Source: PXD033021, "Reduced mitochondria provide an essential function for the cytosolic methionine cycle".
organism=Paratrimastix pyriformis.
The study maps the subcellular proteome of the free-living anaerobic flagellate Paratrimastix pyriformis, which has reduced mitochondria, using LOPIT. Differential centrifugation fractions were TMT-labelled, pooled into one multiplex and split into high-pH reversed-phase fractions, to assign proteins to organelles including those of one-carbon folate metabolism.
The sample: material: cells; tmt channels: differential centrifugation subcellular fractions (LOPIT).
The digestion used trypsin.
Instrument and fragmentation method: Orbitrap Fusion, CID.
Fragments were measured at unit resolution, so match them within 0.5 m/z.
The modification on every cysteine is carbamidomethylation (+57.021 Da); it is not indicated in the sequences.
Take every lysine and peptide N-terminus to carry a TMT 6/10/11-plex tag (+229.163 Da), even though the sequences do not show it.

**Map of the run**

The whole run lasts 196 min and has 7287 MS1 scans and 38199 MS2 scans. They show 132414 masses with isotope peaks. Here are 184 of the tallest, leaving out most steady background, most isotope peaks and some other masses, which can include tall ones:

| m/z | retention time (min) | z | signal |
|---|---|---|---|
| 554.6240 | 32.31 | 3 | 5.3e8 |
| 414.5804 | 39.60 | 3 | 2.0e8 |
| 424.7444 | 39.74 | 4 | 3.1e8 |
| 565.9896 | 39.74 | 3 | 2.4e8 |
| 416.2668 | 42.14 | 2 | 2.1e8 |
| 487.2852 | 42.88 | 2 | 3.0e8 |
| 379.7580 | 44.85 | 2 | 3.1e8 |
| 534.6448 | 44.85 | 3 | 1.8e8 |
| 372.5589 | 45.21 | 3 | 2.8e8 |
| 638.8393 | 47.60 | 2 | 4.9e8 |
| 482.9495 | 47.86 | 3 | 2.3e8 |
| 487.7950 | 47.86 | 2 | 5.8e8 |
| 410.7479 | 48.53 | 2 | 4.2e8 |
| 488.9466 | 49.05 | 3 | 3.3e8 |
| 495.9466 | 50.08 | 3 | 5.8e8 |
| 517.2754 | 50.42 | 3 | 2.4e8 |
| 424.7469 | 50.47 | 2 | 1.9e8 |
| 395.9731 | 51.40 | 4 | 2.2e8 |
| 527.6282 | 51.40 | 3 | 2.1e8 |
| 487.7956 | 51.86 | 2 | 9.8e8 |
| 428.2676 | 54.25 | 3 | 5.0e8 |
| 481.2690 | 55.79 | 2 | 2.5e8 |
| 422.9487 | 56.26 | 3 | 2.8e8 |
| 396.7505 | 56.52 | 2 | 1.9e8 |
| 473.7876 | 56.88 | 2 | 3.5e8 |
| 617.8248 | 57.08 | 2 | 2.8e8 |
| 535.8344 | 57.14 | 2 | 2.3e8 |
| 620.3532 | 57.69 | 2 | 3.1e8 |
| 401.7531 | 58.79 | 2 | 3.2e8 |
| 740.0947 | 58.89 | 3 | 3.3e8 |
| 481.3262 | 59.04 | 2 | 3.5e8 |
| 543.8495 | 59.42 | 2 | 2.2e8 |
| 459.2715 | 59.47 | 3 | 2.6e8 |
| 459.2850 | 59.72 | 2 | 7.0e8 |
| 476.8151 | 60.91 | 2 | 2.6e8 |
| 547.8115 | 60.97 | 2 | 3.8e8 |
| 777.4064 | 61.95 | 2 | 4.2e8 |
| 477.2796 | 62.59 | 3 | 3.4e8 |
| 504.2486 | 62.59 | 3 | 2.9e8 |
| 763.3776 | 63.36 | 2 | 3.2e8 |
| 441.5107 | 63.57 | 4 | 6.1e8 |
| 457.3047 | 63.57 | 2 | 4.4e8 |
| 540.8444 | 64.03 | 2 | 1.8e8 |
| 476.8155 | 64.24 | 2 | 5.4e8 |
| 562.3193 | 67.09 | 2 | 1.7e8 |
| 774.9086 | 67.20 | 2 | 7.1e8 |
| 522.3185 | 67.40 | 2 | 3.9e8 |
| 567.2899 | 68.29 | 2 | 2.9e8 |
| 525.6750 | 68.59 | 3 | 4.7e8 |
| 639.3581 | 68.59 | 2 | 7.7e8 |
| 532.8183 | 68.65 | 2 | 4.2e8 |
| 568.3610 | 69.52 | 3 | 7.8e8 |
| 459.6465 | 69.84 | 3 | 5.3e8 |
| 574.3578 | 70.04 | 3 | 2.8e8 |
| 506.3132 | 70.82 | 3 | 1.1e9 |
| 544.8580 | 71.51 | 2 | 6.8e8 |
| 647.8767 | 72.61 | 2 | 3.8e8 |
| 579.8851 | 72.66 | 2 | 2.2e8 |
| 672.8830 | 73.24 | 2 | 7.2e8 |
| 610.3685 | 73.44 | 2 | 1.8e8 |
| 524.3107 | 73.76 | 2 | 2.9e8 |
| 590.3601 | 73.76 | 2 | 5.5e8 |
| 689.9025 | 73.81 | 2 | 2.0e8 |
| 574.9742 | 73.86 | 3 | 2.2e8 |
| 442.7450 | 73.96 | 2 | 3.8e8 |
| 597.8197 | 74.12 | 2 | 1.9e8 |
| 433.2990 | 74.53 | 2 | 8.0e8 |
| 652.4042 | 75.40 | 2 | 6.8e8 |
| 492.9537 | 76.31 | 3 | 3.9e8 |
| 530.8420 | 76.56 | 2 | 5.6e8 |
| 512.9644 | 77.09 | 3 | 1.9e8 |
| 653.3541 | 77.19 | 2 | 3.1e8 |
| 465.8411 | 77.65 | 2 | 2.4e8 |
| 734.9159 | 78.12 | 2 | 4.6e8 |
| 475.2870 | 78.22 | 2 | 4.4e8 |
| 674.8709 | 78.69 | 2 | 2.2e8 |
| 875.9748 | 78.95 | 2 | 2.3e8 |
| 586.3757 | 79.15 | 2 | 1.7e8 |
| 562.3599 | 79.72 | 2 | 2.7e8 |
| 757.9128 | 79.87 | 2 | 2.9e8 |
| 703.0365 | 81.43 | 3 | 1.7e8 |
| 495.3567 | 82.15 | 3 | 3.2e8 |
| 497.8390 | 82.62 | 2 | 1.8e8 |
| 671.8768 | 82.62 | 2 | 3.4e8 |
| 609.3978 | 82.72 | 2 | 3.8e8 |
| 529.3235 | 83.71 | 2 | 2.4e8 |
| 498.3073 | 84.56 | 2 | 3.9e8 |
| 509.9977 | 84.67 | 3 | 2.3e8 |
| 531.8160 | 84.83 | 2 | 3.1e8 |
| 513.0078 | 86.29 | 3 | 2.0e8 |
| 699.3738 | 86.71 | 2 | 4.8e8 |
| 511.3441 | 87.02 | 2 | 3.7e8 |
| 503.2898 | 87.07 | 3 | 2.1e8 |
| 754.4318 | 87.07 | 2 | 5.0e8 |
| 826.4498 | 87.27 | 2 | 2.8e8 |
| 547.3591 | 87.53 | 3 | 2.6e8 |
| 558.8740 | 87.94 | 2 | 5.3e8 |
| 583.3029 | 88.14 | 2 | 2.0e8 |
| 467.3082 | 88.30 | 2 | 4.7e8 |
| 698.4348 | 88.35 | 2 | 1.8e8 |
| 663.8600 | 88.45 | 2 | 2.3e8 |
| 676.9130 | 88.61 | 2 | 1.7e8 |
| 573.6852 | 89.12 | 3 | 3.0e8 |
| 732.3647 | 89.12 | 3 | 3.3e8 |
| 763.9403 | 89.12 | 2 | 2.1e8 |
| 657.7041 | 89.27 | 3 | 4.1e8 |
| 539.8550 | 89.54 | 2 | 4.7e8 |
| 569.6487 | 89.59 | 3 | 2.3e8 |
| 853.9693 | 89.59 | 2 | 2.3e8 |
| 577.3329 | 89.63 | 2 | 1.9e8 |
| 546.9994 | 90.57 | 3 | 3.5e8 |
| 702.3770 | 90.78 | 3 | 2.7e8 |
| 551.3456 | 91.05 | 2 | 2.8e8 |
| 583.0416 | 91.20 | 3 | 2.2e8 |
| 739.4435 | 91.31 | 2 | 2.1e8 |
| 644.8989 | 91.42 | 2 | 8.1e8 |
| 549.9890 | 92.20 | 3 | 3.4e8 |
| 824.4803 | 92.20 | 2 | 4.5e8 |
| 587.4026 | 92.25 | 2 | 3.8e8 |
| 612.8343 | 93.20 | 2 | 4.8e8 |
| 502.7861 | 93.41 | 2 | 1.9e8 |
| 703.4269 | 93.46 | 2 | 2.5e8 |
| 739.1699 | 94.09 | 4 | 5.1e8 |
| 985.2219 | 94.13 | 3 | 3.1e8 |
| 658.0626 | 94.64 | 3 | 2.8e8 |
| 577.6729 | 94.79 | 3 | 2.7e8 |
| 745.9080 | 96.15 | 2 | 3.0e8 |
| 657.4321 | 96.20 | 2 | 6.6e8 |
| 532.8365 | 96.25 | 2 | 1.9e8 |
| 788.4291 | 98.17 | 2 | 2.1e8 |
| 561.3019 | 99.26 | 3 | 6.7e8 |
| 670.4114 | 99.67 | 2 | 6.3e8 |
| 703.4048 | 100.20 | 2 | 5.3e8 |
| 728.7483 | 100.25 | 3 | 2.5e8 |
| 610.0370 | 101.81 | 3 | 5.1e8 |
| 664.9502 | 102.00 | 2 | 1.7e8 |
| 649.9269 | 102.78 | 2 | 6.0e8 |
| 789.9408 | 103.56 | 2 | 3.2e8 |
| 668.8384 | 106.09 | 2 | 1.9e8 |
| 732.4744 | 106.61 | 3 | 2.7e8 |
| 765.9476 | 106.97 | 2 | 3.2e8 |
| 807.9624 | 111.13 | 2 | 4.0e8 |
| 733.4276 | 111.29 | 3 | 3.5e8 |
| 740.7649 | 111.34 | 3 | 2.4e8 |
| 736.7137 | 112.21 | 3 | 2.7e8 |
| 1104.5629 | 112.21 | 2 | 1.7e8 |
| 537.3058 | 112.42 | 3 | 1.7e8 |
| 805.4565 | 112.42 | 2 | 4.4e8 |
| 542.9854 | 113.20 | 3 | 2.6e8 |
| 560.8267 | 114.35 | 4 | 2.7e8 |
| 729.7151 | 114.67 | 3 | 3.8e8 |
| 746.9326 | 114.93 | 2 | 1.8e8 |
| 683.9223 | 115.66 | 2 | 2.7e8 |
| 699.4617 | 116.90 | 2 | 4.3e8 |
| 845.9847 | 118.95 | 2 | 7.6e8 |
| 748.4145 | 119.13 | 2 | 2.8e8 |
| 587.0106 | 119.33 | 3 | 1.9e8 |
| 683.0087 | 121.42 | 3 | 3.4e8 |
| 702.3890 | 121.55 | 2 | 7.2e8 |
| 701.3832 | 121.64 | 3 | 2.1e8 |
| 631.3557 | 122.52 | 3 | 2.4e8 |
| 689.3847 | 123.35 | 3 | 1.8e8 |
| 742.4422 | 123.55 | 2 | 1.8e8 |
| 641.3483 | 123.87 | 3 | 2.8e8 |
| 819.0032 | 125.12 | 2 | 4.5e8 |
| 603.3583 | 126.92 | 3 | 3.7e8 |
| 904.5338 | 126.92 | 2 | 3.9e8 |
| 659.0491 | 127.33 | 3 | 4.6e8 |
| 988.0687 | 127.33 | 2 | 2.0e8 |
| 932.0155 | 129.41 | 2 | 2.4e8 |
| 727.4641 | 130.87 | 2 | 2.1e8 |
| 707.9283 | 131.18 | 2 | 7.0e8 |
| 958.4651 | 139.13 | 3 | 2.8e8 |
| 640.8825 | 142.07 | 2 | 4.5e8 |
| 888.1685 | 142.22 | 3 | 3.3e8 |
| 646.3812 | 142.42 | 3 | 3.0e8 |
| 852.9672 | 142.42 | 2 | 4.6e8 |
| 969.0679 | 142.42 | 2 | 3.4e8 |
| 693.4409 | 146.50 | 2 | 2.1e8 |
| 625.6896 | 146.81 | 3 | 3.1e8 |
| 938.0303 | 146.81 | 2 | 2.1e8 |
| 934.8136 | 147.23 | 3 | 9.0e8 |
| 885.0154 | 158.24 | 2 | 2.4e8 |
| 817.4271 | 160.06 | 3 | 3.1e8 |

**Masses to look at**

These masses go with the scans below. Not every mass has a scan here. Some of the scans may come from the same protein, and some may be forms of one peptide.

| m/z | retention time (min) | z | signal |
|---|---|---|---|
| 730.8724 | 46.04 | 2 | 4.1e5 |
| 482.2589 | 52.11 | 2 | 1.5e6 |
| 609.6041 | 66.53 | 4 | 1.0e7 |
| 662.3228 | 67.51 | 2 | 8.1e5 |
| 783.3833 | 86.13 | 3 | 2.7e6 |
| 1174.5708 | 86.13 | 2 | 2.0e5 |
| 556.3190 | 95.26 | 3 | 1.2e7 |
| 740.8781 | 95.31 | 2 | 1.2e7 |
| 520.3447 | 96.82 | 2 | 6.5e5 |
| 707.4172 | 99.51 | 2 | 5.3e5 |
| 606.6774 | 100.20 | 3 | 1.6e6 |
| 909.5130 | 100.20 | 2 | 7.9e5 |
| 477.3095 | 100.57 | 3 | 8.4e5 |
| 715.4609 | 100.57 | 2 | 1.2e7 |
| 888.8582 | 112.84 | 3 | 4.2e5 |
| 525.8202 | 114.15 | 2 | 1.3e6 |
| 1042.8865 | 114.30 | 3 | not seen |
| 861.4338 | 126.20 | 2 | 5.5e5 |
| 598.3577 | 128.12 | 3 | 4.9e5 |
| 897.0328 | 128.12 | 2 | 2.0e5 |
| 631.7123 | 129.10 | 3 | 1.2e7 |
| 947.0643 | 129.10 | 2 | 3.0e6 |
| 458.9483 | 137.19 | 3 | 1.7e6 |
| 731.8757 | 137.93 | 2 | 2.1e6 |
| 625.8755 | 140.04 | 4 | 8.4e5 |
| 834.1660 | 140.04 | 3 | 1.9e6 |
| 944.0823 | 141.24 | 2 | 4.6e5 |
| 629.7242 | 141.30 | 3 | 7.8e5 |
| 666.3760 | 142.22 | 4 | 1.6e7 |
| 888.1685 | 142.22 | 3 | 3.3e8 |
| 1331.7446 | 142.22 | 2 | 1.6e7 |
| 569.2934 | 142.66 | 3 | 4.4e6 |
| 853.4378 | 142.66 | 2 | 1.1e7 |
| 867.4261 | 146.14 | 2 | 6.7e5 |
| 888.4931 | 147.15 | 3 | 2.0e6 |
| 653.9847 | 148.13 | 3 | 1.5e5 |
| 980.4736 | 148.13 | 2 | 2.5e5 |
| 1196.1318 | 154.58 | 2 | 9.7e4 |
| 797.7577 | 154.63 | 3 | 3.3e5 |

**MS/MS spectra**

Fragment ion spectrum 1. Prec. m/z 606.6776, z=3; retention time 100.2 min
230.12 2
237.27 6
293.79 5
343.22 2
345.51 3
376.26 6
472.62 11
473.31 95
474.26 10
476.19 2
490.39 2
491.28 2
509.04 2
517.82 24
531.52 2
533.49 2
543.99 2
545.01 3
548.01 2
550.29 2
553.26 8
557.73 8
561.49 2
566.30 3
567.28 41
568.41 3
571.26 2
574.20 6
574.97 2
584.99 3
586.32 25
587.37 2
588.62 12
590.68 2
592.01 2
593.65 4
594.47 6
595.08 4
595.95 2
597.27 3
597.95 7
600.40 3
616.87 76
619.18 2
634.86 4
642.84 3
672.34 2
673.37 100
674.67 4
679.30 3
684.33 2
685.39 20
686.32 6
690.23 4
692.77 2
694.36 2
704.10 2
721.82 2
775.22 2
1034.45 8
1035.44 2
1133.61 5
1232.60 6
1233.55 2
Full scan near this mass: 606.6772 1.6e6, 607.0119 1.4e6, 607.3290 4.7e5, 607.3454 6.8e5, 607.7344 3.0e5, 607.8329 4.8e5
Fragment annotation:
  376.26 y1
  473.31 y2
  586.32 y3
  293.79 y3^2
  685.39 y4
  343.22 y4^2
  600.40 y9^2
  619.18 b4
  690.23 b5
  1034.45 b8
  517.82 b8^2
  1133.61 b9
  567.28 b9^2
  1232.60 b10
  616.87 b10^2
  673.37 b11^2
  672.34 b5-H2O
  474.26 y2 isotope
  587.37 y3 isotope
  686.32 y4 isotope
  1035.44 b8 isotope
  1233.55 b10 isotope
Sequence: AGNFADNDVVIPK
Certainty: 0.99
From: 60S acidic ribosomal protein P0 (PAPYR_723, A0ABQ8UW67)

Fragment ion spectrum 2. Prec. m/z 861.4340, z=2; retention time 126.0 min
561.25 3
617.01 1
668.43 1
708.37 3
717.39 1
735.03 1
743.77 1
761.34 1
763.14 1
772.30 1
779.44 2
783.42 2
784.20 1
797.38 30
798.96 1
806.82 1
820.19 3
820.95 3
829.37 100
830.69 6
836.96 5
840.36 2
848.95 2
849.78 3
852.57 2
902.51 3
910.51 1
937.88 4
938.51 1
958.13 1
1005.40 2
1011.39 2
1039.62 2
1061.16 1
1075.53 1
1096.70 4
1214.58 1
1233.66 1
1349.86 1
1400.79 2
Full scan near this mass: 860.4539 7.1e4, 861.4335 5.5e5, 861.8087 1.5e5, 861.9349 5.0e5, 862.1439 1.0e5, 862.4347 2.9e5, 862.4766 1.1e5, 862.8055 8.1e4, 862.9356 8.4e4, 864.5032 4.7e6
Fragment annotation:
  1400.79 b9
  797.38 b5-NH3
  852.57 parent-H2O^2
Sequence: LNIM(+15.99)PFFYEM(+15.99)R
Certainty: 0.90
From: 60S acidic ribosomal protein P0 (PAPYR_723, A0ABQ8UW67)

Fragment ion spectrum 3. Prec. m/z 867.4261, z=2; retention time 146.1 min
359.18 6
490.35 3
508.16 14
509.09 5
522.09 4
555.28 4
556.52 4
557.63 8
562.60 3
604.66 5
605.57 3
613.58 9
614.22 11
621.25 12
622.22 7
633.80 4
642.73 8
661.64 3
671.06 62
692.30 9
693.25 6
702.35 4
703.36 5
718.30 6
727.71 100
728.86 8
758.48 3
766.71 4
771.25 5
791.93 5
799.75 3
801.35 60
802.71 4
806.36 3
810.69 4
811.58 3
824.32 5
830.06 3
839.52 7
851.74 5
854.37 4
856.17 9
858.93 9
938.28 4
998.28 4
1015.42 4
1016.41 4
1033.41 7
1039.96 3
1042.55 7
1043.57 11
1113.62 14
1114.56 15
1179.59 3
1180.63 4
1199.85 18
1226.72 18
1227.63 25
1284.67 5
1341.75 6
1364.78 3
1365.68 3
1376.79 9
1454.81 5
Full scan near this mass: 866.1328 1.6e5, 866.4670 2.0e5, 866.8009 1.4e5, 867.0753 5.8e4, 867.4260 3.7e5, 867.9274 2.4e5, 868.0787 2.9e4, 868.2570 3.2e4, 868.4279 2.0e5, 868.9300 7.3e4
Fragment annotation:
  508.16 y5
  621.25 y6
  692.30 y7
  1179.59 y12
  359.18 b1
  555.28 b3
  1042.55 b8
  1113.62 b9
  1226.72 b10
  490.35 y5-H2O
  509.09 y5 isotope
Sequence: EPVEDDGAALGGLFD
Certainty: 0.90
From: 60S acidic ribosomal protein P0 (PAPYR_723, A0ABQ8UW67)

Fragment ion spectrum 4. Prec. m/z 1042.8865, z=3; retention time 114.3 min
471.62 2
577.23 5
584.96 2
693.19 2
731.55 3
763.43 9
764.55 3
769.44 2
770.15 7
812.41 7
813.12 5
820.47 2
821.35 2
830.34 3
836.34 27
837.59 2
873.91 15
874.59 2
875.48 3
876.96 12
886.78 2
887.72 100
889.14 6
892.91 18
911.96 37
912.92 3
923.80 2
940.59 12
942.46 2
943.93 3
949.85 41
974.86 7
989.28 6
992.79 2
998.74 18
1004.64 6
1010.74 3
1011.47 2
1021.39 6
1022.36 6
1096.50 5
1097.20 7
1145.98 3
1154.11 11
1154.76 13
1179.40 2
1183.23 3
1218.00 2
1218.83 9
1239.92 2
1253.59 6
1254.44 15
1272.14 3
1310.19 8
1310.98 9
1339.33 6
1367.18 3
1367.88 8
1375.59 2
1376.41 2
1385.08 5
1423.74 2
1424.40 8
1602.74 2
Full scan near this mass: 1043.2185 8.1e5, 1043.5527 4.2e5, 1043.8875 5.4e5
Fragment annotation:
  763.43 y8
  820.47 y9
  1179.40 y12
  1375.59 y14
  942.46 b4
  876.96 b9^2
  974.86 b11^2
  1154.11 b14^2
  1253.59 b17^2
  836.34 b17^3
  1310.19 b18^2
  873.91 b18^3
  892.91 b19^3
  1367.18 b20^2
  911.96 b20^3
  1423.74 b21^2
  949.85 b21^3
  998.74 b22^3
  764.55 y8 isotope
  1376.41 y14 isotope
Sequence: EPEKPKEPEPVEDDGAALGGLFD
Certainty: 0.99
From: 60S acidic ribosomal protein P0 (PAPYR_723, A0ABQ8UW67)

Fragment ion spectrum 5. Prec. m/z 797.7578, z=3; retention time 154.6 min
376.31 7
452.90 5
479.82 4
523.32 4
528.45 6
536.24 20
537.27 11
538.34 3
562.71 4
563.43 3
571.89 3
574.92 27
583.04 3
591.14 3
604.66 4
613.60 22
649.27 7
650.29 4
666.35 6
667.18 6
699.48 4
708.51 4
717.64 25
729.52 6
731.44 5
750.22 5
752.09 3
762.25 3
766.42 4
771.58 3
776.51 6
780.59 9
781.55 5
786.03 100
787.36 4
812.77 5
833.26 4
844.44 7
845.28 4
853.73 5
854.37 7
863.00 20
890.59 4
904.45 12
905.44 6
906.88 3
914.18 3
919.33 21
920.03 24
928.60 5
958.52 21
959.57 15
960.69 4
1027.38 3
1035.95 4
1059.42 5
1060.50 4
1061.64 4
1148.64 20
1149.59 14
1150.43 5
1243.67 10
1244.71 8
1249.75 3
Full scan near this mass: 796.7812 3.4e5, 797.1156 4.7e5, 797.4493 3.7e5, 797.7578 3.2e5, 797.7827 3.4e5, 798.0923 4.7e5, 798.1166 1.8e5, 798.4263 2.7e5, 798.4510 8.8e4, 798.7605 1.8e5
Fragment annotation:
  563.43 y4
  904.45 y7
  1148.64 y9
  574.92 y9^2
  1249.75 y10
  717.64 y12^2
  731.44 b4
  844.44 b5
  958.52 b6
  1243.67 b9
  613.60 b9-H2O^2
  845.28 b5 isotope
  905.44 y7 isotope
  959.57 b6 isotope
  1149.59 y9 isotope
  1244.71 b9 isotope
Sequence: TWLTLNPSTPFPDEQLFR
Certainty: 0.90
From: Uncharacterized protein (PAPYR_3383, A0ABQ8UQ05)

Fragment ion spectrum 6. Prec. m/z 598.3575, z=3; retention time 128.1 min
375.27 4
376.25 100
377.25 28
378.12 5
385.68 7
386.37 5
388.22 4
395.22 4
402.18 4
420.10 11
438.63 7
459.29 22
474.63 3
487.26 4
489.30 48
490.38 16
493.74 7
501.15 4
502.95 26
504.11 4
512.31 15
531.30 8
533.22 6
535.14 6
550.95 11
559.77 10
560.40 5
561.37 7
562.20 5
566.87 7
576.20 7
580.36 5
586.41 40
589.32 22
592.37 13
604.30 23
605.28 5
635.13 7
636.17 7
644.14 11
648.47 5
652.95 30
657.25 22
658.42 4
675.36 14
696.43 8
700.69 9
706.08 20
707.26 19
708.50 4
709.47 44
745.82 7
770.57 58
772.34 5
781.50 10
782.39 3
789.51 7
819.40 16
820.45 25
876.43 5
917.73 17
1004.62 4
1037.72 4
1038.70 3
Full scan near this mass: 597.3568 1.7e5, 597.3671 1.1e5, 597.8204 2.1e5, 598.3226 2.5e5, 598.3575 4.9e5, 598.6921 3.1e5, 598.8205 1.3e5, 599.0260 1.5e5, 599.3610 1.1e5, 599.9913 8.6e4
Fragment annotation:
  376.25 y1
  489.30 y2
  604.30 y3
  675.36 y4
  789.51 y5
  395.22 y5^2
  876.43 y6
  512.31 y7^2
  487.26 b3
  770.57 b6
  385.68 b6^2
  1004.62 b8
  502.95 b8^2
  652.95 b11^2
  709.47 b12^2
  772.34 y5-NH3
  550.95 b9-H2O^2
  586.41 b10-H2O^2
  459.29 a3 or b7^2
  559.77 b9^2 or y8-H2O^2
  592.37 parent-H2O^3
  377.25 y1 isotope
  490.38 y2 isotope
  605.28 y3 isotope
Sequence: GSIGLIFSNADLK
Certainty: 0.99
From: 60S acidic ribosomal protein P0 (PAPYR_723, A0ABQ8UW67)

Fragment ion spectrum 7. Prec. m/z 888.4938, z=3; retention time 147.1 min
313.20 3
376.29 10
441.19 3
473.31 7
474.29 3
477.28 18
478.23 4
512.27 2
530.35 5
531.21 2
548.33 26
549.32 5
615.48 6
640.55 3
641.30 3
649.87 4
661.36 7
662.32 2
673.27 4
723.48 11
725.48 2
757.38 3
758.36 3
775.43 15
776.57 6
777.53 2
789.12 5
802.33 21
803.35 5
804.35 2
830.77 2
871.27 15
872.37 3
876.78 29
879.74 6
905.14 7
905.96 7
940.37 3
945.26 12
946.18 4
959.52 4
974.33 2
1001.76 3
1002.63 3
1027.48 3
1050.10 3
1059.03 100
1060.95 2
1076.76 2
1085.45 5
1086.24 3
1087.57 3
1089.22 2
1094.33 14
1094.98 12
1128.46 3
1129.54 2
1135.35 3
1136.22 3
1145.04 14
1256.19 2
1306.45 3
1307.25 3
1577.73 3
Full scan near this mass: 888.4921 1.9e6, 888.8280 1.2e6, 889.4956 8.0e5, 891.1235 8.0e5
Fragment annotation:
  376.29 y1
  477.28 y2
  548.33 y3
  661.36 y4
  775.43 y5
  959.52 y7
  1087.57 y8
  673.27 b5
  802.33 b6
  1128.46 b9
  945.26 b16^2
  1059.03 b18^2
  1094.33 b19^2
  1145.04 b20^2
  530.35 y3-H2O
  757.38 y5-H2O
  649.87 b11-H2O^2
  723.48 b12-H2O^2
  478.23 y2 isotope
  531.21 y3-H2O isotope
  549.32 y3 isotope
  662.32 y4 isotope
  776.57 y5 isotope
  803.35 b6 isotope
  1129.54 b9 isotope
Sequence: GN(+0.98)TGLEPTQTSFLQALNIATK
Certainty: 0.90
From: 60S acidic ribosomal protein P0 (PAPYR_723, A0ABQ8UW67)

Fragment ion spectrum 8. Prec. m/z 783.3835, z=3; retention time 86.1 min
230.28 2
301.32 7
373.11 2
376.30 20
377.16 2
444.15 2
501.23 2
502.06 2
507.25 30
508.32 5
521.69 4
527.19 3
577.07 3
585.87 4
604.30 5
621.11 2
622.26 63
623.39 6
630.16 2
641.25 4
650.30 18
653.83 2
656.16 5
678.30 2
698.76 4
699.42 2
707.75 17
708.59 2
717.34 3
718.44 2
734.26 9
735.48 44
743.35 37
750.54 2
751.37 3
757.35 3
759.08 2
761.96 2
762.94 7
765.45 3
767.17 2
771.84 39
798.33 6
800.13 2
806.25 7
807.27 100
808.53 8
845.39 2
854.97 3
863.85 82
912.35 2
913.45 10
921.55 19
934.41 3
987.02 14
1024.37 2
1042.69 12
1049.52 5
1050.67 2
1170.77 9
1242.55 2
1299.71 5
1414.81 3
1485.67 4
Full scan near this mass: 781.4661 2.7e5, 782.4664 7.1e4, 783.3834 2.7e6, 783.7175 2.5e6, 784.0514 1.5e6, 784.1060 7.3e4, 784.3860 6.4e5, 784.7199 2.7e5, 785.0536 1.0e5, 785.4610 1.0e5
Fragment annotation:
  376.30 y1
  507.25 y2
  622.26 y3
  735.48 y4
  934.41 y7
  1049.52 y8
  301.32 b1
  527.19 b3
  656.16 b4
  913.45 b6
  1042.69 b7
  1170.77 b8
  585.87 b8^2
  1299.71 b9
  650.30 b9^2
  1414.81 b10
  707.75 b10^2
  1485.67 b11
  743.35 b11^2
  771.84 b12^2
  807.27 b13^2
  863.85 b14^2
  921.55 b15^2
  987.02 b16^2
  604.30 y3-H2O
  717.34 y4-H2O
  845.39 y6-H2O
  734.26 b11-H2O^2
  762.94 b12-H2O^2
  798.33 b13-H2O^2
  854.97 b14-H2O^2
  377.16 y1 isotope
  508.32 y2 isotope
  623.39 y3 isotope
  1050.67 y8 isotope
Sequence: APEEEQEQEDAGALDMK
Certainty: 0.99
From: Ribosome biogenesis protein NOP53 (PAPYR_1281, A0ABQ8UVH8)

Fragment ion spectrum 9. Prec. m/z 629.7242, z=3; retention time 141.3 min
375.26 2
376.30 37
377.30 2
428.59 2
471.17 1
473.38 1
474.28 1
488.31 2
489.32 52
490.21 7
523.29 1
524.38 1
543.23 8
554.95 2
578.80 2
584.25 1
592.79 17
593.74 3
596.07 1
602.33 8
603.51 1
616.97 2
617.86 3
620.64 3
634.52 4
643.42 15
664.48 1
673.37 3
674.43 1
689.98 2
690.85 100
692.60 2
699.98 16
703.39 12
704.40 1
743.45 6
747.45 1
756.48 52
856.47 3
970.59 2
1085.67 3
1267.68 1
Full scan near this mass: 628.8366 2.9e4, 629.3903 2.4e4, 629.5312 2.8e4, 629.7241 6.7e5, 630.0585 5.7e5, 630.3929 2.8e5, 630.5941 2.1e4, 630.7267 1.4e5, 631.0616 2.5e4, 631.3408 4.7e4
Fragment annotation:
  376.30 y1
  489.32 y2
  703.39 y4
  743.45 b5
  856.47 b6
  428.59 b6^2
  970.59 b7
  1085.67 b8
  543.23 b8^2
  592.79 b9^2
  643.42 b10^2
  699.98 b11^2
  756.48 b12^2
  634.52 b10-H2O^2
  690.85 b11-H2O^2
  377.30 y1 isotope
  490.21 y2 isotope
  704.40 y4 isotope
Sequence: GTIEILNDVTLIK
Certainty: 0.99
From: 60S acidic ribosomal protein P0 (PAPYR_723, A0ABQ8UW67)

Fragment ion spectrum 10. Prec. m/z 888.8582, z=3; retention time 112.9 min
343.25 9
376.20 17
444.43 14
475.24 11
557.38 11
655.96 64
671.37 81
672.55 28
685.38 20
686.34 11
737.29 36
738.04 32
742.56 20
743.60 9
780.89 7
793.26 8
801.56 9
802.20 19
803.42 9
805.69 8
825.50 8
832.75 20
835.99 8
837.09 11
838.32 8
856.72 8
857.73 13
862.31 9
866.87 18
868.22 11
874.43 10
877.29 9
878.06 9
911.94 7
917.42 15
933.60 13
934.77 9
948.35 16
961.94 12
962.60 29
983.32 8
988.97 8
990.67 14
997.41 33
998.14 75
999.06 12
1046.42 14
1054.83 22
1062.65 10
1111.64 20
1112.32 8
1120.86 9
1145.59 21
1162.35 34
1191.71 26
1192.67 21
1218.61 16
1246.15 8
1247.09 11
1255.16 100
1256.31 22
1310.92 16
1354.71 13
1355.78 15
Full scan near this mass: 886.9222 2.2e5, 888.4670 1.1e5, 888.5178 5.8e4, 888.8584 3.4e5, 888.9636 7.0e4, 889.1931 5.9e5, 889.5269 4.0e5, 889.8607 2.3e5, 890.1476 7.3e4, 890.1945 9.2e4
Fragment annotation:
  376.20 y1
  475.24 y2
  671.37 y4
  742.56 y5
  1310.92 y8
  655.96 y8^2
  737.29 y9^2
  802.20 y10^2
  866.87 y11^2
  917.42 y12^2
  990.67 y13^2
  1054.83 y14^2
  343.25 b1
  444.43 b2
  557.38 b3
  685.38 b4
  832.75 b5
  933.60 b6
  1062.65 b7
  1191.71 b8
  1354.71 b9
  961.94 b12^2
  997.41 b13^2
  1145.59 b16^2
  672.55 y4 isotope
  686.34 b4 isotope
  743.60 y5 isotope
  934.77 b6 isotope
  1192.67 b8 isotope
Sequence: LTLQFTEEYPNKAPVVK
Certainty: 0.99
From: Ubiquitin-conjugating enzyme E2 2 (PAPYR_9602, A0ABQ8U804)

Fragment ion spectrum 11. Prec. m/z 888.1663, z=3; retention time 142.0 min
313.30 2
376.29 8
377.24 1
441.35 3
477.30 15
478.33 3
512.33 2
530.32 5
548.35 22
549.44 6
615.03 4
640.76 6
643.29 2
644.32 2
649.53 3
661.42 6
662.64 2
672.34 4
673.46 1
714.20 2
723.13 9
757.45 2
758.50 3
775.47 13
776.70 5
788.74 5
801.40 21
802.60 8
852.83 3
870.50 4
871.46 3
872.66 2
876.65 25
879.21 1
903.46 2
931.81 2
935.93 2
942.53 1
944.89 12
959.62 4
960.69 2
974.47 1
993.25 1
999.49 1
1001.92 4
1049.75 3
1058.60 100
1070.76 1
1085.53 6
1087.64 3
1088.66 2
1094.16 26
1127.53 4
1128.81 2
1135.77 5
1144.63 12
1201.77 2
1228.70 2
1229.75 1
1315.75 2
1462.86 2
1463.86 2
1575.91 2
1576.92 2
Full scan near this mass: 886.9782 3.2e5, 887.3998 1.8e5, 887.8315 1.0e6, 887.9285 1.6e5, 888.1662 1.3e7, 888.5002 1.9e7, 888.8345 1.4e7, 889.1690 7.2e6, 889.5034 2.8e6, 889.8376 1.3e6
Against scan 7, the neutral mass is about 0.98 Da lighter. The peaks in common include that scan's b16^2, y1, y2, y3, y4, y5, y7 and y8.
Fragment annotation:
  376.29 y1
  477.30 y2
  548.35 y3
  661.42 y4
  775.47 y5
  959.62 y7
  1087.64 y8
  672.34 b5
  801.40 b6
  999.49 b8
  1127.53 b9
  1228.70 b10
  615.03 b10^2
  1575.91 b13
  944.89 b16^2
  530.32 y3-H2O
  758.50 y5-NH3
  649.53 b11-H2O^2
  723.13 b12-H2O^2
  377.24 y1 isotope
  478.33 y2 isotope
  549.44 y3 isotope
  673.46 b5 isotope
  960.69 y7 isotope
  1088.66 y8 isotope
  1229.75 b10 isotope
  1576.92 b13 isotope
Sequence: GNTGLEPTQTSFLQALNIATK
Certainty: 0.99
From: 60S acidic ribosomal protein P0 (PAPYR_723, A0ABQ8UW67)

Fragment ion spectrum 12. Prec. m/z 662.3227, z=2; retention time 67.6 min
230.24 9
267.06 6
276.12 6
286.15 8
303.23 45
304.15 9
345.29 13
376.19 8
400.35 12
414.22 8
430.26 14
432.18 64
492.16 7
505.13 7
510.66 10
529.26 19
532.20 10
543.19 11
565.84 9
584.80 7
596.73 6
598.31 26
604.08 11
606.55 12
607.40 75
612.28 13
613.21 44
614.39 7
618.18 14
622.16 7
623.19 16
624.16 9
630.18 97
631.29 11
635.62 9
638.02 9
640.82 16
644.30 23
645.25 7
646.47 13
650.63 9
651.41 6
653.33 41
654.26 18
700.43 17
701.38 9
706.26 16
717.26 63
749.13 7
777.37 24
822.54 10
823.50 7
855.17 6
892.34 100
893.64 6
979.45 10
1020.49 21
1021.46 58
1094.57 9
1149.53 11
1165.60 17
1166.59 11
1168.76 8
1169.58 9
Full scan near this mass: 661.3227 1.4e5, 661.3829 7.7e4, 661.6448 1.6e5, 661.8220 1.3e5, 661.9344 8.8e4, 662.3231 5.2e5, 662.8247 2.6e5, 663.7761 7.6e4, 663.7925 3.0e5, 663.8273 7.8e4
Fragment annotation:
  303.23 y2
  432.18 y3
  618.18 y5
  717.26 y6
  979.45 y8
  345.29 b1
  492.16 b2
  607.40 b3
  706.26 b4
  777.37 b5
  892.34 b6
  1021.46 b7
  1149.53 b8
  286.15 y2-NH3
  414.22 y3-H2O
  529.26 y4-H2O
  653.33 parent-H2O^2
Sequence: DFDVADEQR
Certainty: 0.99
From: Protein kinase domain-containing protein (PAPYR_2493, A0ABQ8UPG7)

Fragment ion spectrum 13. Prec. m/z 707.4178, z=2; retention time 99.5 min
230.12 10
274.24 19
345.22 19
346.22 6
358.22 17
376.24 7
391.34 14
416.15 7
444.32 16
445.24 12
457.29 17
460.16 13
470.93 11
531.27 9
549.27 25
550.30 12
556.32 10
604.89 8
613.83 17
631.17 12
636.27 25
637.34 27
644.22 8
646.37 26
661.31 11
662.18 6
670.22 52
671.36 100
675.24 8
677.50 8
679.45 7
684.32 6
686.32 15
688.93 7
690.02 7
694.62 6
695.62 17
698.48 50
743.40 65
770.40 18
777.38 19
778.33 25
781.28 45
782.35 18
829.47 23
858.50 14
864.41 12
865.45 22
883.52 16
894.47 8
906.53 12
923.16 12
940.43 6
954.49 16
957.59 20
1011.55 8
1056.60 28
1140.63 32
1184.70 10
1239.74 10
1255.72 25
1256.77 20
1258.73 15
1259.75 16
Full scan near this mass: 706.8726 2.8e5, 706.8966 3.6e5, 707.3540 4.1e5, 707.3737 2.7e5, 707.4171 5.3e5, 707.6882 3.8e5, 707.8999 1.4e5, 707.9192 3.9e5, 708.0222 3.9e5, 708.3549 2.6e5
Fragment annotation:
  274.24 y2
  531.27 y5
  644.22 y6
  743.40 y7
  858.50 y8
  957.59 y9
  1056.60 y10
  358.22 b1
  457.29 b2
  556.32 b3
  671.36 b4
  770.40 b5
  883.52 b6
  1011.55 b8
  1140.63 b9
  1239.74 b10
  865.45 b6-H2O
  698.48 parent-H2O^2
Sequence: QVVDVLGAEVR
Certainty: 0.99
From: Protein kinase domain-containing protein (PAPYR_2493, A0ABQ8UPG7)

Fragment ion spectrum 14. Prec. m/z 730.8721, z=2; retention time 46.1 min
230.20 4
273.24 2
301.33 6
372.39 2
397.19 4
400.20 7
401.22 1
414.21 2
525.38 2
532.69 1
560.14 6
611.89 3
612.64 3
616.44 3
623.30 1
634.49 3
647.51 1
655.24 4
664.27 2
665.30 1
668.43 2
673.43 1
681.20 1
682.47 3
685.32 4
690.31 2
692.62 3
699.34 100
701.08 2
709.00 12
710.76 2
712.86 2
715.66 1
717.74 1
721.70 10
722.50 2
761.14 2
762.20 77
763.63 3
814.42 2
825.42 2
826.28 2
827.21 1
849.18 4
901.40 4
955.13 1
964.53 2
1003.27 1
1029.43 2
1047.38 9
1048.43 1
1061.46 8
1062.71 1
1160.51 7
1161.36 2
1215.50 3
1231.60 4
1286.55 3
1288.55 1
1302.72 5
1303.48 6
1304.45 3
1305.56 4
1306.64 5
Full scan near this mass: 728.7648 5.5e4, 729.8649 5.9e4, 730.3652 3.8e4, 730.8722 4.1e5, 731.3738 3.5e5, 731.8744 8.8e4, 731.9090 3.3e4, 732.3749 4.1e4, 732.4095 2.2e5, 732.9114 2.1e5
Fragment annotation:
  414.21 y4
  699.34 y7
  814.42 y8
  901.40 y9
  1061.46 y10
  1160.51 y11
  301.33 b1
  400.20 b2
  560.14 b3
  762.20 b5
  849.18 b6
  1047.38 b8
  1215.50 b10
  1286.55 b11
  397.19 y4-NH3
  273.24 a1
  372.39 a2
  721.70 parent-H2O^2
  401.22 b2 isotope
  1048.43 b8 isotope
  1161.36 y11 isotope
Sequence: AVCSDSPTPAAR
Certainty: 0.99
From: Protein kinase domain-containing protein (PAPYR_2493, A0ABQ8UPG7)

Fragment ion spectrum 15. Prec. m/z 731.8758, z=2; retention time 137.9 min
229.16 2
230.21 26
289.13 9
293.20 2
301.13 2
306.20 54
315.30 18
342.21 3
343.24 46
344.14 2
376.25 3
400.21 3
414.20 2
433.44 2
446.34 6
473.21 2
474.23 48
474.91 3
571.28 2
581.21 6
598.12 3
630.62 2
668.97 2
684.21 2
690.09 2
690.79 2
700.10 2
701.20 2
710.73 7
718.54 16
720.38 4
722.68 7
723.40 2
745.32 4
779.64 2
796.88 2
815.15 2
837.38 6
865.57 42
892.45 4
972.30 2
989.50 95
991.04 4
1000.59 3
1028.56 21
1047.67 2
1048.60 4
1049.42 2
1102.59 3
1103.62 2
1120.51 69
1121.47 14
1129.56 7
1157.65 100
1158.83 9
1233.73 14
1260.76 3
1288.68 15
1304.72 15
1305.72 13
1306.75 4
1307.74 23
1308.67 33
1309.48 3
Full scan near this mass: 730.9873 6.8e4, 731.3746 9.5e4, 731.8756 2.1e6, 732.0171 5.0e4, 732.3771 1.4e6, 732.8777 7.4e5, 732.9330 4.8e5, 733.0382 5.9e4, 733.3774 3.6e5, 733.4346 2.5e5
Fragment annotation:
  306.20 y2
  745.32 y5
  892.45 y6
  989.50 y7
  1120.51 y8
  343.24 b1
  474.23 b2
  571.28 b3
  718.54 b4
  865.57 b5
  1028.56 b6
  1157.65 b7
  1288.68 b8
  289.13 y2-NH3
  581.21 y4-NH3
  1102.59 y8-H2O
  315.30 a1
  446.34 a2
  1000.59 a6
  1129.56 a7
  1260.76 a8
  1103.62 y8-H2O isotope
  1121.47 y8 isotope
  1158.83 b7 isotope
Sequence: IMPFFYEMR
Certainty: 0.99
From: 60S acidic ribosomal protein P0 (PAPYR_723, A0ABQ8UW67)

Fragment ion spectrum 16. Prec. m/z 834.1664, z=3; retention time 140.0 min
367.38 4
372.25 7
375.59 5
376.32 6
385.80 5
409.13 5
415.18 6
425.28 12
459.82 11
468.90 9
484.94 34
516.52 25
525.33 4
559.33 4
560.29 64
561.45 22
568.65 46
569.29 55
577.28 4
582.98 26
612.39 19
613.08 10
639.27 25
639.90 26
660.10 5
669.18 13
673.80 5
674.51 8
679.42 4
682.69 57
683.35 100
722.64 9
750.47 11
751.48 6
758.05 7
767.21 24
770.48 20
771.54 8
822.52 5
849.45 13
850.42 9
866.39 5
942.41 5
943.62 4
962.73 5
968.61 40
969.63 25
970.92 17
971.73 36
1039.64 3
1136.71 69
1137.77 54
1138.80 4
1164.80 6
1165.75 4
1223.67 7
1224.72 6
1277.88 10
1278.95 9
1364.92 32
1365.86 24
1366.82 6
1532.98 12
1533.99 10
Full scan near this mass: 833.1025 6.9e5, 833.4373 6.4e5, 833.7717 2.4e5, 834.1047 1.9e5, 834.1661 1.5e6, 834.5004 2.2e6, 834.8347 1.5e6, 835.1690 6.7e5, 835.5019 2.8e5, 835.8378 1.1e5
Fragment annotation:
  376.32 y1
  560.29 y3
  770.48 y5
  385.80 y5^2
  968.61 y7
  484.94 y7^2
  1039.64 y8
  1136.71 y9
  1223.67 y10
  612.39 y10^2
  669.18 y11^2
  372.25 b2
  679.42 b5
  750.47 b6
  849.45 b7
  425.28 b7^2
  468.90 b8^2
  525.33 b9^2
  1164.80 b10
  582.98 b10^2
  1277.88 b11
  639.27 b11^2
  1364.92 b12
  683.35 b12^2
  1532.98 b14
  767.21 b14^2
  970.92 b18^2
  673.80 b12-H2O^2
  722.64 b13-H2O^2
  758.05 b14-H2O^2
  561.45 y3 isotope
  751.48 b6 isotope
  771.54 y5 isotope
  850.42 b7 isotope
  969.63 y7 isotope
  1137.77 y9 isotope
  1165.75 b10 isotope
  1224.72 y10 isotope
  1278.95 b11 isotope
  1365.86 b12 isotope
  1533.99 b14 isotope
Sequence: AAPPLAVSLDLSPAPTPIPSK
Certainty: 0.99
From: UAA transporter family (PAPYR_824, A0ABQ8UZJ9)

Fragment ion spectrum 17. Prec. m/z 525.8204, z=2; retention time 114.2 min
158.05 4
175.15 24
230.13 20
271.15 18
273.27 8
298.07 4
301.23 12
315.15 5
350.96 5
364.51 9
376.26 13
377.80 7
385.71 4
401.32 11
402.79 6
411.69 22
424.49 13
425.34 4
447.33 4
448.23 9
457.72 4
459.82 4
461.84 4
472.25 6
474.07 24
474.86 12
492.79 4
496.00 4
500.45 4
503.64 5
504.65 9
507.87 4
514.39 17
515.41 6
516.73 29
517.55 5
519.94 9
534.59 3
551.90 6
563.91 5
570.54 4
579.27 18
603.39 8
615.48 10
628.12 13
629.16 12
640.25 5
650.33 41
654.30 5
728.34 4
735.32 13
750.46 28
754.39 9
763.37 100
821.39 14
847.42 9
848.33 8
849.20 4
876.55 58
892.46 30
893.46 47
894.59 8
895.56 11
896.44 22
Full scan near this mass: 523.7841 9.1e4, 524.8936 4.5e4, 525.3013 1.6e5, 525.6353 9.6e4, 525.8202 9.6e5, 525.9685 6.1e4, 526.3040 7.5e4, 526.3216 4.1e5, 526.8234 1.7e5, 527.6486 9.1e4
Fragment annotation:
  175.15 y1
  401.32 y3
  472.25 y4
  603.39 y5
  750.46 y6
  301.23 b1
  448.23 b2
  579.27 b3
  650.33 b4
  763.37 b5
  876.55 b6
  158.05 y1-NH3
  271.15 y2-NH3
  273.27 a1
  516.73 parent-H2O^2
Sequence: AFMALLR
Certainty: 0.99
From: Protein kinase domain-containing protein (PAPYR_2493, A0ABQ8UPG7)

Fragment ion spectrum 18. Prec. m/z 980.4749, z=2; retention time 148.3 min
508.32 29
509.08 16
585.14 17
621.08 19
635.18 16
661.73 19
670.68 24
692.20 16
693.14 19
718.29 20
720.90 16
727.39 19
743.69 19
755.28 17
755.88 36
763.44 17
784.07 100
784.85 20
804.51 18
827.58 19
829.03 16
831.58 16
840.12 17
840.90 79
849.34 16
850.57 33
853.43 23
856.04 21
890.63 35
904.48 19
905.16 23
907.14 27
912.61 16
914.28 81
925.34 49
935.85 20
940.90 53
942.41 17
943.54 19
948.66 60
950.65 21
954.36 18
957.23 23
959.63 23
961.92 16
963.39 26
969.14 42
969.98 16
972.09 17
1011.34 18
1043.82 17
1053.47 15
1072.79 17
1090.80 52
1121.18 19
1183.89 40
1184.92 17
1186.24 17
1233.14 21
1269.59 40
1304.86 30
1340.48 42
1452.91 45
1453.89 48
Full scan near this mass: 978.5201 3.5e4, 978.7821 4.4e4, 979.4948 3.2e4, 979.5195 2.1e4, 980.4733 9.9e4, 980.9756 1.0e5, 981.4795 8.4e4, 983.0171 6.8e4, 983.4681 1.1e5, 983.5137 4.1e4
Against scan 3, this peptide measures about 226.10 Da heavier. The peaks in common include that scan's y5, y6 and y7. Shifted by that mass: scan 3's b1 to 585.14 (b3 here), b10 to 1452.91 (b12 here).
Fragment annotation:
  508.32 y5
  621.08 y6
  692.20 y7
  585.14 b3
  1452.91 b12
  763.44 y8 or b5-H2O
  1453.89 b12 isotope
Sequence: EPEPVEDDGAALGGLFD
Certainty: 0.90
From: 60S acidic ribosomal protein P0 (PAPYR_723, A0ABQ8UW67)

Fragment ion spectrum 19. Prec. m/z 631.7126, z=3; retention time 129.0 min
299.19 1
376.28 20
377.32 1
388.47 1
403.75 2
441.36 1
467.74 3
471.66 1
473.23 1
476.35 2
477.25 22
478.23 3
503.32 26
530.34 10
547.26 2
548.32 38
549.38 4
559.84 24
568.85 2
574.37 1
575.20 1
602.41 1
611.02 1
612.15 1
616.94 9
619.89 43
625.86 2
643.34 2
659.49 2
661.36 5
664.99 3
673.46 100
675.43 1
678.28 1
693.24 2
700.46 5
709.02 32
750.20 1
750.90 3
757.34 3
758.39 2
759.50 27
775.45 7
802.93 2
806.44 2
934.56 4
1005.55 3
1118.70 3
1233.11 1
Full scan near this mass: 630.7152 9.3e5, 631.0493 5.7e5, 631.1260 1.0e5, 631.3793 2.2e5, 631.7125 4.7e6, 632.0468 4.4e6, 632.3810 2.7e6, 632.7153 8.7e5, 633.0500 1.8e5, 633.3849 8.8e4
Against scan 11, the neutral mass is about 769.36 Da lighter. Recurring here: scan 11's y1, y2, y3, y4 and y5. Shifted by that mass, divided by the ion's charge: that scan's b13 to 806.44 (b5 here), b16^2 to 559.84 (b8^2 here).
Fragment annotation:
  376.28 y1
  477.25 y2
  548.32 y3
  661.36 y4
  775.45 y5
  693.24 b4
  806.44 b5
  403.75 b5^2
  934.56 b6
  467.74 b6^2
  1005.55 b7
  503.32 b7^2
  1118.70 b8
  559.84 b8^2
  616.94 b9^2
  673.46 b10^2
  709.02 b11^2
  530.34 y3-H2O
  759.50 b12^2 or y12-H2O^2
  625.86 parent-H2O^3
  377.32 y1 isotope
  478.23 y2 isotope
  549.38 y3 isotope
Sequence: QTSFLQALNIATK
Certainty: 0.99
From: 60S acidic ribosomal protein P0 (PAPYR_723, A0ABQ8UW67)

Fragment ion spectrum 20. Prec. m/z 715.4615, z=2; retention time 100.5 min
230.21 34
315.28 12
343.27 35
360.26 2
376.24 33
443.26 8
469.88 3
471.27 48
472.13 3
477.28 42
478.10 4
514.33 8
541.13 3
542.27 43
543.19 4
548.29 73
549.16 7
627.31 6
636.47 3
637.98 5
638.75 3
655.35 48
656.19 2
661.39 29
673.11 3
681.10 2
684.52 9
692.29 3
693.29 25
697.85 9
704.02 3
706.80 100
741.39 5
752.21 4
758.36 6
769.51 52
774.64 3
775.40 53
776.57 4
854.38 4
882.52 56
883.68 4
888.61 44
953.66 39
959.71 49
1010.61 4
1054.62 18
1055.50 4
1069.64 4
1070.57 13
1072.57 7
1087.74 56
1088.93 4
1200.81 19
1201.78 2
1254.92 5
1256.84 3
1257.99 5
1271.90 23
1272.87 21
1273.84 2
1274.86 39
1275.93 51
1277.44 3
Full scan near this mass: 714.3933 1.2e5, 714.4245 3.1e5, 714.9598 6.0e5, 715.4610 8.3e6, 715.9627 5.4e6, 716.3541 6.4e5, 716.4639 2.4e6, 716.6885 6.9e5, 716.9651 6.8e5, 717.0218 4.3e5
Relative to scan 19, this peptide measures about 463.21 Da lighter. Recurring here: scan 19's y1, y2, y3, y4 and y5. Shifted by that mass: scan 19's b5 to 343.27 (b1 here), b6 to 471.27 (b2 here), b7 to 542.27 (b3 here), b8 to 655.35 (b4 here).
Fragment annotation:
  376.24 y1
  477.28 y2
  548.29 y3
  661.39 y4
  775.40 y5
  888.61 y6
  959.71 y7
  1087.74 y8
  343.27 b1
  471.27 b2
  542.27 b3
  655.35 b4
  769.51 b5
  882.52 b6
  953.66 b7
  1054.62 b8
  758.36 y5-NH3
  1069.64 y8-H2O
  1070.57 y8-NH3
  315.28 a1
  443.26 a2
  514.33 a3
  706.80 parent-H2O^2
  472.13 b2 isotope
  478.10 y2 isotope
  543.19 b3 isotope
  549.16 y3 isotope
  656.19 b4 isotope
  776.57 y5 isotope
  883.68 b6 isotope
  1055.50 b8 isotope
  1088.93 y8 isotope
Sequence: LQALNIATK
Certainty: 0.99
From: 60S acidic ribosomal protein P0 (PAPYR_723, A0ABQ8UW67)

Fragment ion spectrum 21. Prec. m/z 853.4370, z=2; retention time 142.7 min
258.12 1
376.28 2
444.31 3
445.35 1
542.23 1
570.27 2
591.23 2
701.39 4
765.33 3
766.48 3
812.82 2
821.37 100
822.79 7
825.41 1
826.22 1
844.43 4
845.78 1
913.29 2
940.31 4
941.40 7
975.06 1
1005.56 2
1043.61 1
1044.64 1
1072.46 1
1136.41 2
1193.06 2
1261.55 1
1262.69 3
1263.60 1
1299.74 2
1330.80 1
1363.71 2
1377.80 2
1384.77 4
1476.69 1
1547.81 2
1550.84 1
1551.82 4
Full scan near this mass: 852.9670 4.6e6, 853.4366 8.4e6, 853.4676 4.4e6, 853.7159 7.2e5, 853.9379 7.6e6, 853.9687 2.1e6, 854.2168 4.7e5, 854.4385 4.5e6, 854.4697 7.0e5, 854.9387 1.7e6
Fragment annotation:
  1005.56 y7
  1136.41 y8
  570.27 b3
  701.39 b4
  1384.77 b9
  844.43 parent-H2O^2
Sequence: LNIMPFFYEM(+15.99)R
Certainty: 0.90
From: 60S acidic ribosomal protein P0 (PAPYR_723, A0ABQ8UW67)

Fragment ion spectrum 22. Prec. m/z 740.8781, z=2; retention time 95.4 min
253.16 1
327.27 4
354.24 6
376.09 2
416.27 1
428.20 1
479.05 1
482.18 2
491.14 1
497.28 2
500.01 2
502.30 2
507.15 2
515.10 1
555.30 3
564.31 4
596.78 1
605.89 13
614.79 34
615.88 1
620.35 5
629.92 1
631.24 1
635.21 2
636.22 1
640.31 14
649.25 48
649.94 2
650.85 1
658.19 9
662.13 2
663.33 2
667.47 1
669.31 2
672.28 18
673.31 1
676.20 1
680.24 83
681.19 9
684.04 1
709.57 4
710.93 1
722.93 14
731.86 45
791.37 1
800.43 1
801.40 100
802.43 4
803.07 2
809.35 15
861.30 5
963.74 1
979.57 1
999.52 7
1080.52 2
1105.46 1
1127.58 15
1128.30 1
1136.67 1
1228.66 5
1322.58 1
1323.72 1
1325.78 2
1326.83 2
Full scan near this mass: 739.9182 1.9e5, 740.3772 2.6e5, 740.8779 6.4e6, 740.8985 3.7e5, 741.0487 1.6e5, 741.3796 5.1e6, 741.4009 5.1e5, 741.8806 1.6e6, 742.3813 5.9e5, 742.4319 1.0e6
Against scan 11, the neutral mass is about 1181.74 Da lighter. Recurring here: scan 11's b5, b6, b8, b9 and b10.
Fragment annotation:
  354.24 y3
  482.18 y4
  680.24 y6
  809.35 y7
  1080.52 y10
  502.30 b3
  672.28 b5
  801.40 b6
  999.52 b8
  1127.58 b9
  1228.66 b10
  731.86 parent-H2O^2
  673.31 b5 isotope
  681.19 y6 isotope
  802.43 b6 isotope
Sequence: GNTGLEPTQTSF
Certainty: 0.99
From: 60S acidic ribosomal protein P0 (PAPYR_723, A0ABQ8UW67)

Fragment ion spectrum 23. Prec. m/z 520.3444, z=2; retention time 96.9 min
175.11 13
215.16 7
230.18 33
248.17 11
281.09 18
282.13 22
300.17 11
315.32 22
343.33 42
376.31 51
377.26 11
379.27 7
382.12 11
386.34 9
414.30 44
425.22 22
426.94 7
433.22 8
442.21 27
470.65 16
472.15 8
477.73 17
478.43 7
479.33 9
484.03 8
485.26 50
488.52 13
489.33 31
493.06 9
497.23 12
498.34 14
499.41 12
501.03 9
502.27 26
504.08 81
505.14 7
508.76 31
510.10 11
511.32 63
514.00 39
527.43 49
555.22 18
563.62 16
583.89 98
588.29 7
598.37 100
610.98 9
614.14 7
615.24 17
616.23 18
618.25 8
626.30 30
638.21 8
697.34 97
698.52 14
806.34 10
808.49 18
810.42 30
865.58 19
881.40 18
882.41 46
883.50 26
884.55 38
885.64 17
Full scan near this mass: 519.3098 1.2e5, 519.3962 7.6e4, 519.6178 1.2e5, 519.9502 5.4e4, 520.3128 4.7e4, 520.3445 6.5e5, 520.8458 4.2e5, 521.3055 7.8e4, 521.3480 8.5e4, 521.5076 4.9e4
Fragment annotation:
  175.11 y1
  442.21 y4
  697.34 y7
  343.33 b1
  527.43 b3
  598.37 b4
  808.49 b6
  865.58 b7
  215.16 y2-NH3
  425.22 y4-NH3
  315.32 a1
  511.32 parent-H2O^2
  698.52 y7 isotope
Sequence: LLAAPLGR
Certainty: 0.85
From: Uncharacterized protein (PAPYR_1525, A0ABQ8URT5)

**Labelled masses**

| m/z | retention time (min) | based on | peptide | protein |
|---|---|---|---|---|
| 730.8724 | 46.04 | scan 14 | AVCSDSPTPAAR | Protein kinase domain-containing protein (A0ABQ8UPG7) |
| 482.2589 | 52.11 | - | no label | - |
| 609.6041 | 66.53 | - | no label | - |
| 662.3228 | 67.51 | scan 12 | DFDVADEQR | Protein kinase domain-containing protein (A0ABQ8UPG7) |
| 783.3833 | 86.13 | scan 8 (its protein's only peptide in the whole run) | APEEEQEQEDAGALDMK | Ribosome biogenesis protein NOP53 (A0ABQ8UVH8) (rests on one peptide) |
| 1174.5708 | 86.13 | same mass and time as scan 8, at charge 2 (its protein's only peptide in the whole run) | APEEEQEQEDAGALDMK | Ribosome biogenesis protein NOP53 (A0ABQ8UVH8) (rests on one peptide) |
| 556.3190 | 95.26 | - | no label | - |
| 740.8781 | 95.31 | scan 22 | GNTGLEPTQTSF | 60S acidic ribosomal protein P0 (A0ABQ8UW67) |
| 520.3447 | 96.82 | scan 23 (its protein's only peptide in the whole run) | LLAAPLGR | Uncharacterized protein (A0ABQ8URT5) (rests on one peptide) |
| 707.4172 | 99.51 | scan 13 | QVVDVLGAEVR | Protein kinase domain-containing protein (A0ABQ8UPG7) |
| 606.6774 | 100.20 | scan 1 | AGNFADNDVVIPK | 60S acidic ribosomal protein P0 (A0ABQ8UW67) |
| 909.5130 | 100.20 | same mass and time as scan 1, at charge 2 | AGNFADNDVVIPK | 60S acidic ribosomal protein P0 (A0ABQ8UW67) |
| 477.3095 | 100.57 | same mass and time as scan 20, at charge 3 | LQALNIATK | 60S acidic ribosomal protein P0 (A0ABQ8UW67) |
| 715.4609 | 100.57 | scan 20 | LQALNIATK | 60S acidic ribosomal protein P0 (A0ABQ8UW67) |
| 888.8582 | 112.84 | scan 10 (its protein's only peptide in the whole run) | LTLQFTEEYPNKAPVVK | Ubiquitin-conjugating enzyme E2 2 (A0ABQ8U804) (rests on one peptide) |
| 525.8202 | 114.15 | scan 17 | AFMALLR | Protein kinase domain-containing protein (A0ABQ8UPG7) |
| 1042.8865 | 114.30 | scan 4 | EPEKPKEPEPVEDDGAALGGLFD | 60S acidic ribosomal protein P0 (A0ABQ8UW67) |
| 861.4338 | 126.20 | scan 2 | LNIM(+15.99)PFFYEM(+15.99)R | 60S acidic ribosomal protein P0 (A0ABQ8UW67) |
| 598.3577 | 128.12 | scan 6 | GSIGLIFSNADLK | 60S acidic ribosomal protein P0 (A0ABQ8UW67) |
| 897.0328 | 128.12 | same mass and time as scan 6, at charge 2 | GSIGLIFSNADLK | 60S acidic ribosomal protein P0 (A0ABQ8UW67) |
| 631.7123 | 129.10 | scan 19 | QTSFLQALNIATK | 60S acidic ribosomal protein P0 (A0ABQ8UW67) |
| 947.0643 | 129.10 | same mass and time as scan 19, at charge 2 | QTSFLQALNIATK | 60S acidic ribosomal protein P0 (A0ABQ8UW67) |
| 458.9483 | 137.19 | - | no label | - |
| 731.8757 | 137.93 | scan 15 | IMPFFYEMR | 60S acidic ribosomal protein P0 (A0ABQ8UW67) |
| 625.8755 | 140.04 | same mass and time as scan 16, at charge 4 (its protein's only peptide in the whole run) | AAPPLAVSLDLSPAPTPIPSK | UAA transporter family (A0ABQ8UZJ9) (rests on one peptide) |
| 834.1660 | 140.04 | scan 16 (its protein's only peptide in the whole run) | AAPPLAVSLDLSPAPTPIPSK | UAA transporter family (A0ABQ8UZJ9) (rests on one peptide) |
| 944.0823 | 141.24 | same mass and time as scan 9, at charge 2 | GTIEILNDVTLIK | 60S acidic ribosomal protein P0 (A0ABQ8UW67) |
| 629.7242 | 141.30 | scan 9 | GTIEILNDVTLIK | 60S acidic ribosomal protein P0 (A0ABQ8UW67) |
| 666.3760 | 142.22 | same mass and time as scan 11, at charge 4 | GNTGLEPTQTSFLQALNIATK | 60S acidic ribosomal protein P0 (A0ABQ8UW67) |
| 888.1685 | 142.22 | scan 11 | GNTGLEPTQTSFLQALNIATK | 60S acidic ribosomal protein P0 (A0ABQ8UW67) |
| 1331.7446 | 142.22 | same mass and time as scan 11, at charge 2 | GNTGLEPTQTSFLQALNIATK | 60S acidic ribosomal protein P0 (A0ABQ8UW67) |
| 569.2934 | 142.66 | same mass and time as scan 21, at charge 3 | LNIMPFFYEM(+15.99)R | 60S acidic ribosomal protein P0 (A0ABQ8UW67) |
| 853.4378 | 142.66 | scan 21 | LNIMPFFYEM(+15.99)R | 60S acidic ribosomal protein P0 (A0ABQ8UW67) |
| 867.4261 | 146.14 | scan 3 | EPVEDDGAALGGLFD | 60S acidic ribosomal protein P0 (A0ABQ8UW67) |
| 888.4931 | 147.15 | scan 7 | GN(+0.98)TGLEPTQTSFLQALNIATK | 60S acidic ribosomal protein P0 (A0ABQ8UW67) |
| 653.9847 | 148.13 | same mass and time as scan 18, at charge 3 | EPEPVEDDGAALGGLFD | 60S acidic ribosomal protein P0 (A0ABQ8UW67) |
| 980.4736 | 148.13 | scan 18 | EPEPVEDDGAALGGLFD | 60S acidic ribosomal protein P0 (A0ABQ8UW67) |
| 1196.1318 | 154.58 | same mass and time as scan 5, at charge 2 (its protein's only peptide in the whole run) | TWLTLNPSTPFPDEQLFR | Uncharacterized protein (A0ABQ8UQ05) (rests on one peptide) |
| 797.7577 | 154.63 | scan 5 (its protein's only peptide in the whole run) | TWLTLNPSTPFPDEQLFR | Uncharacterized protein (A0ABQ8UQ05) (rests on one peptide) |

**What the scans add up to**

- Scans 1, 2, 3, 4, 6, 7, 9, 11, 15, 18, 19, 20, 21 and 22: 12 peptides of 60S acidic ribosomal protein P0 (PAPYR_723, A0ABQ8UW67). These scans cover residues 87-99, 116-149, 153-165, 181-191 and 291-313 of its 313 residues.
- Scans 12, 13, 14 and 17: 4 peptides of Protein kinase domain-containing protein (PAPYR_2493, A0ABQ8UPG7). These scans cover residues 420-428, 2792-2803, 3312-3318 and 3333-3343 of its 3379 residues.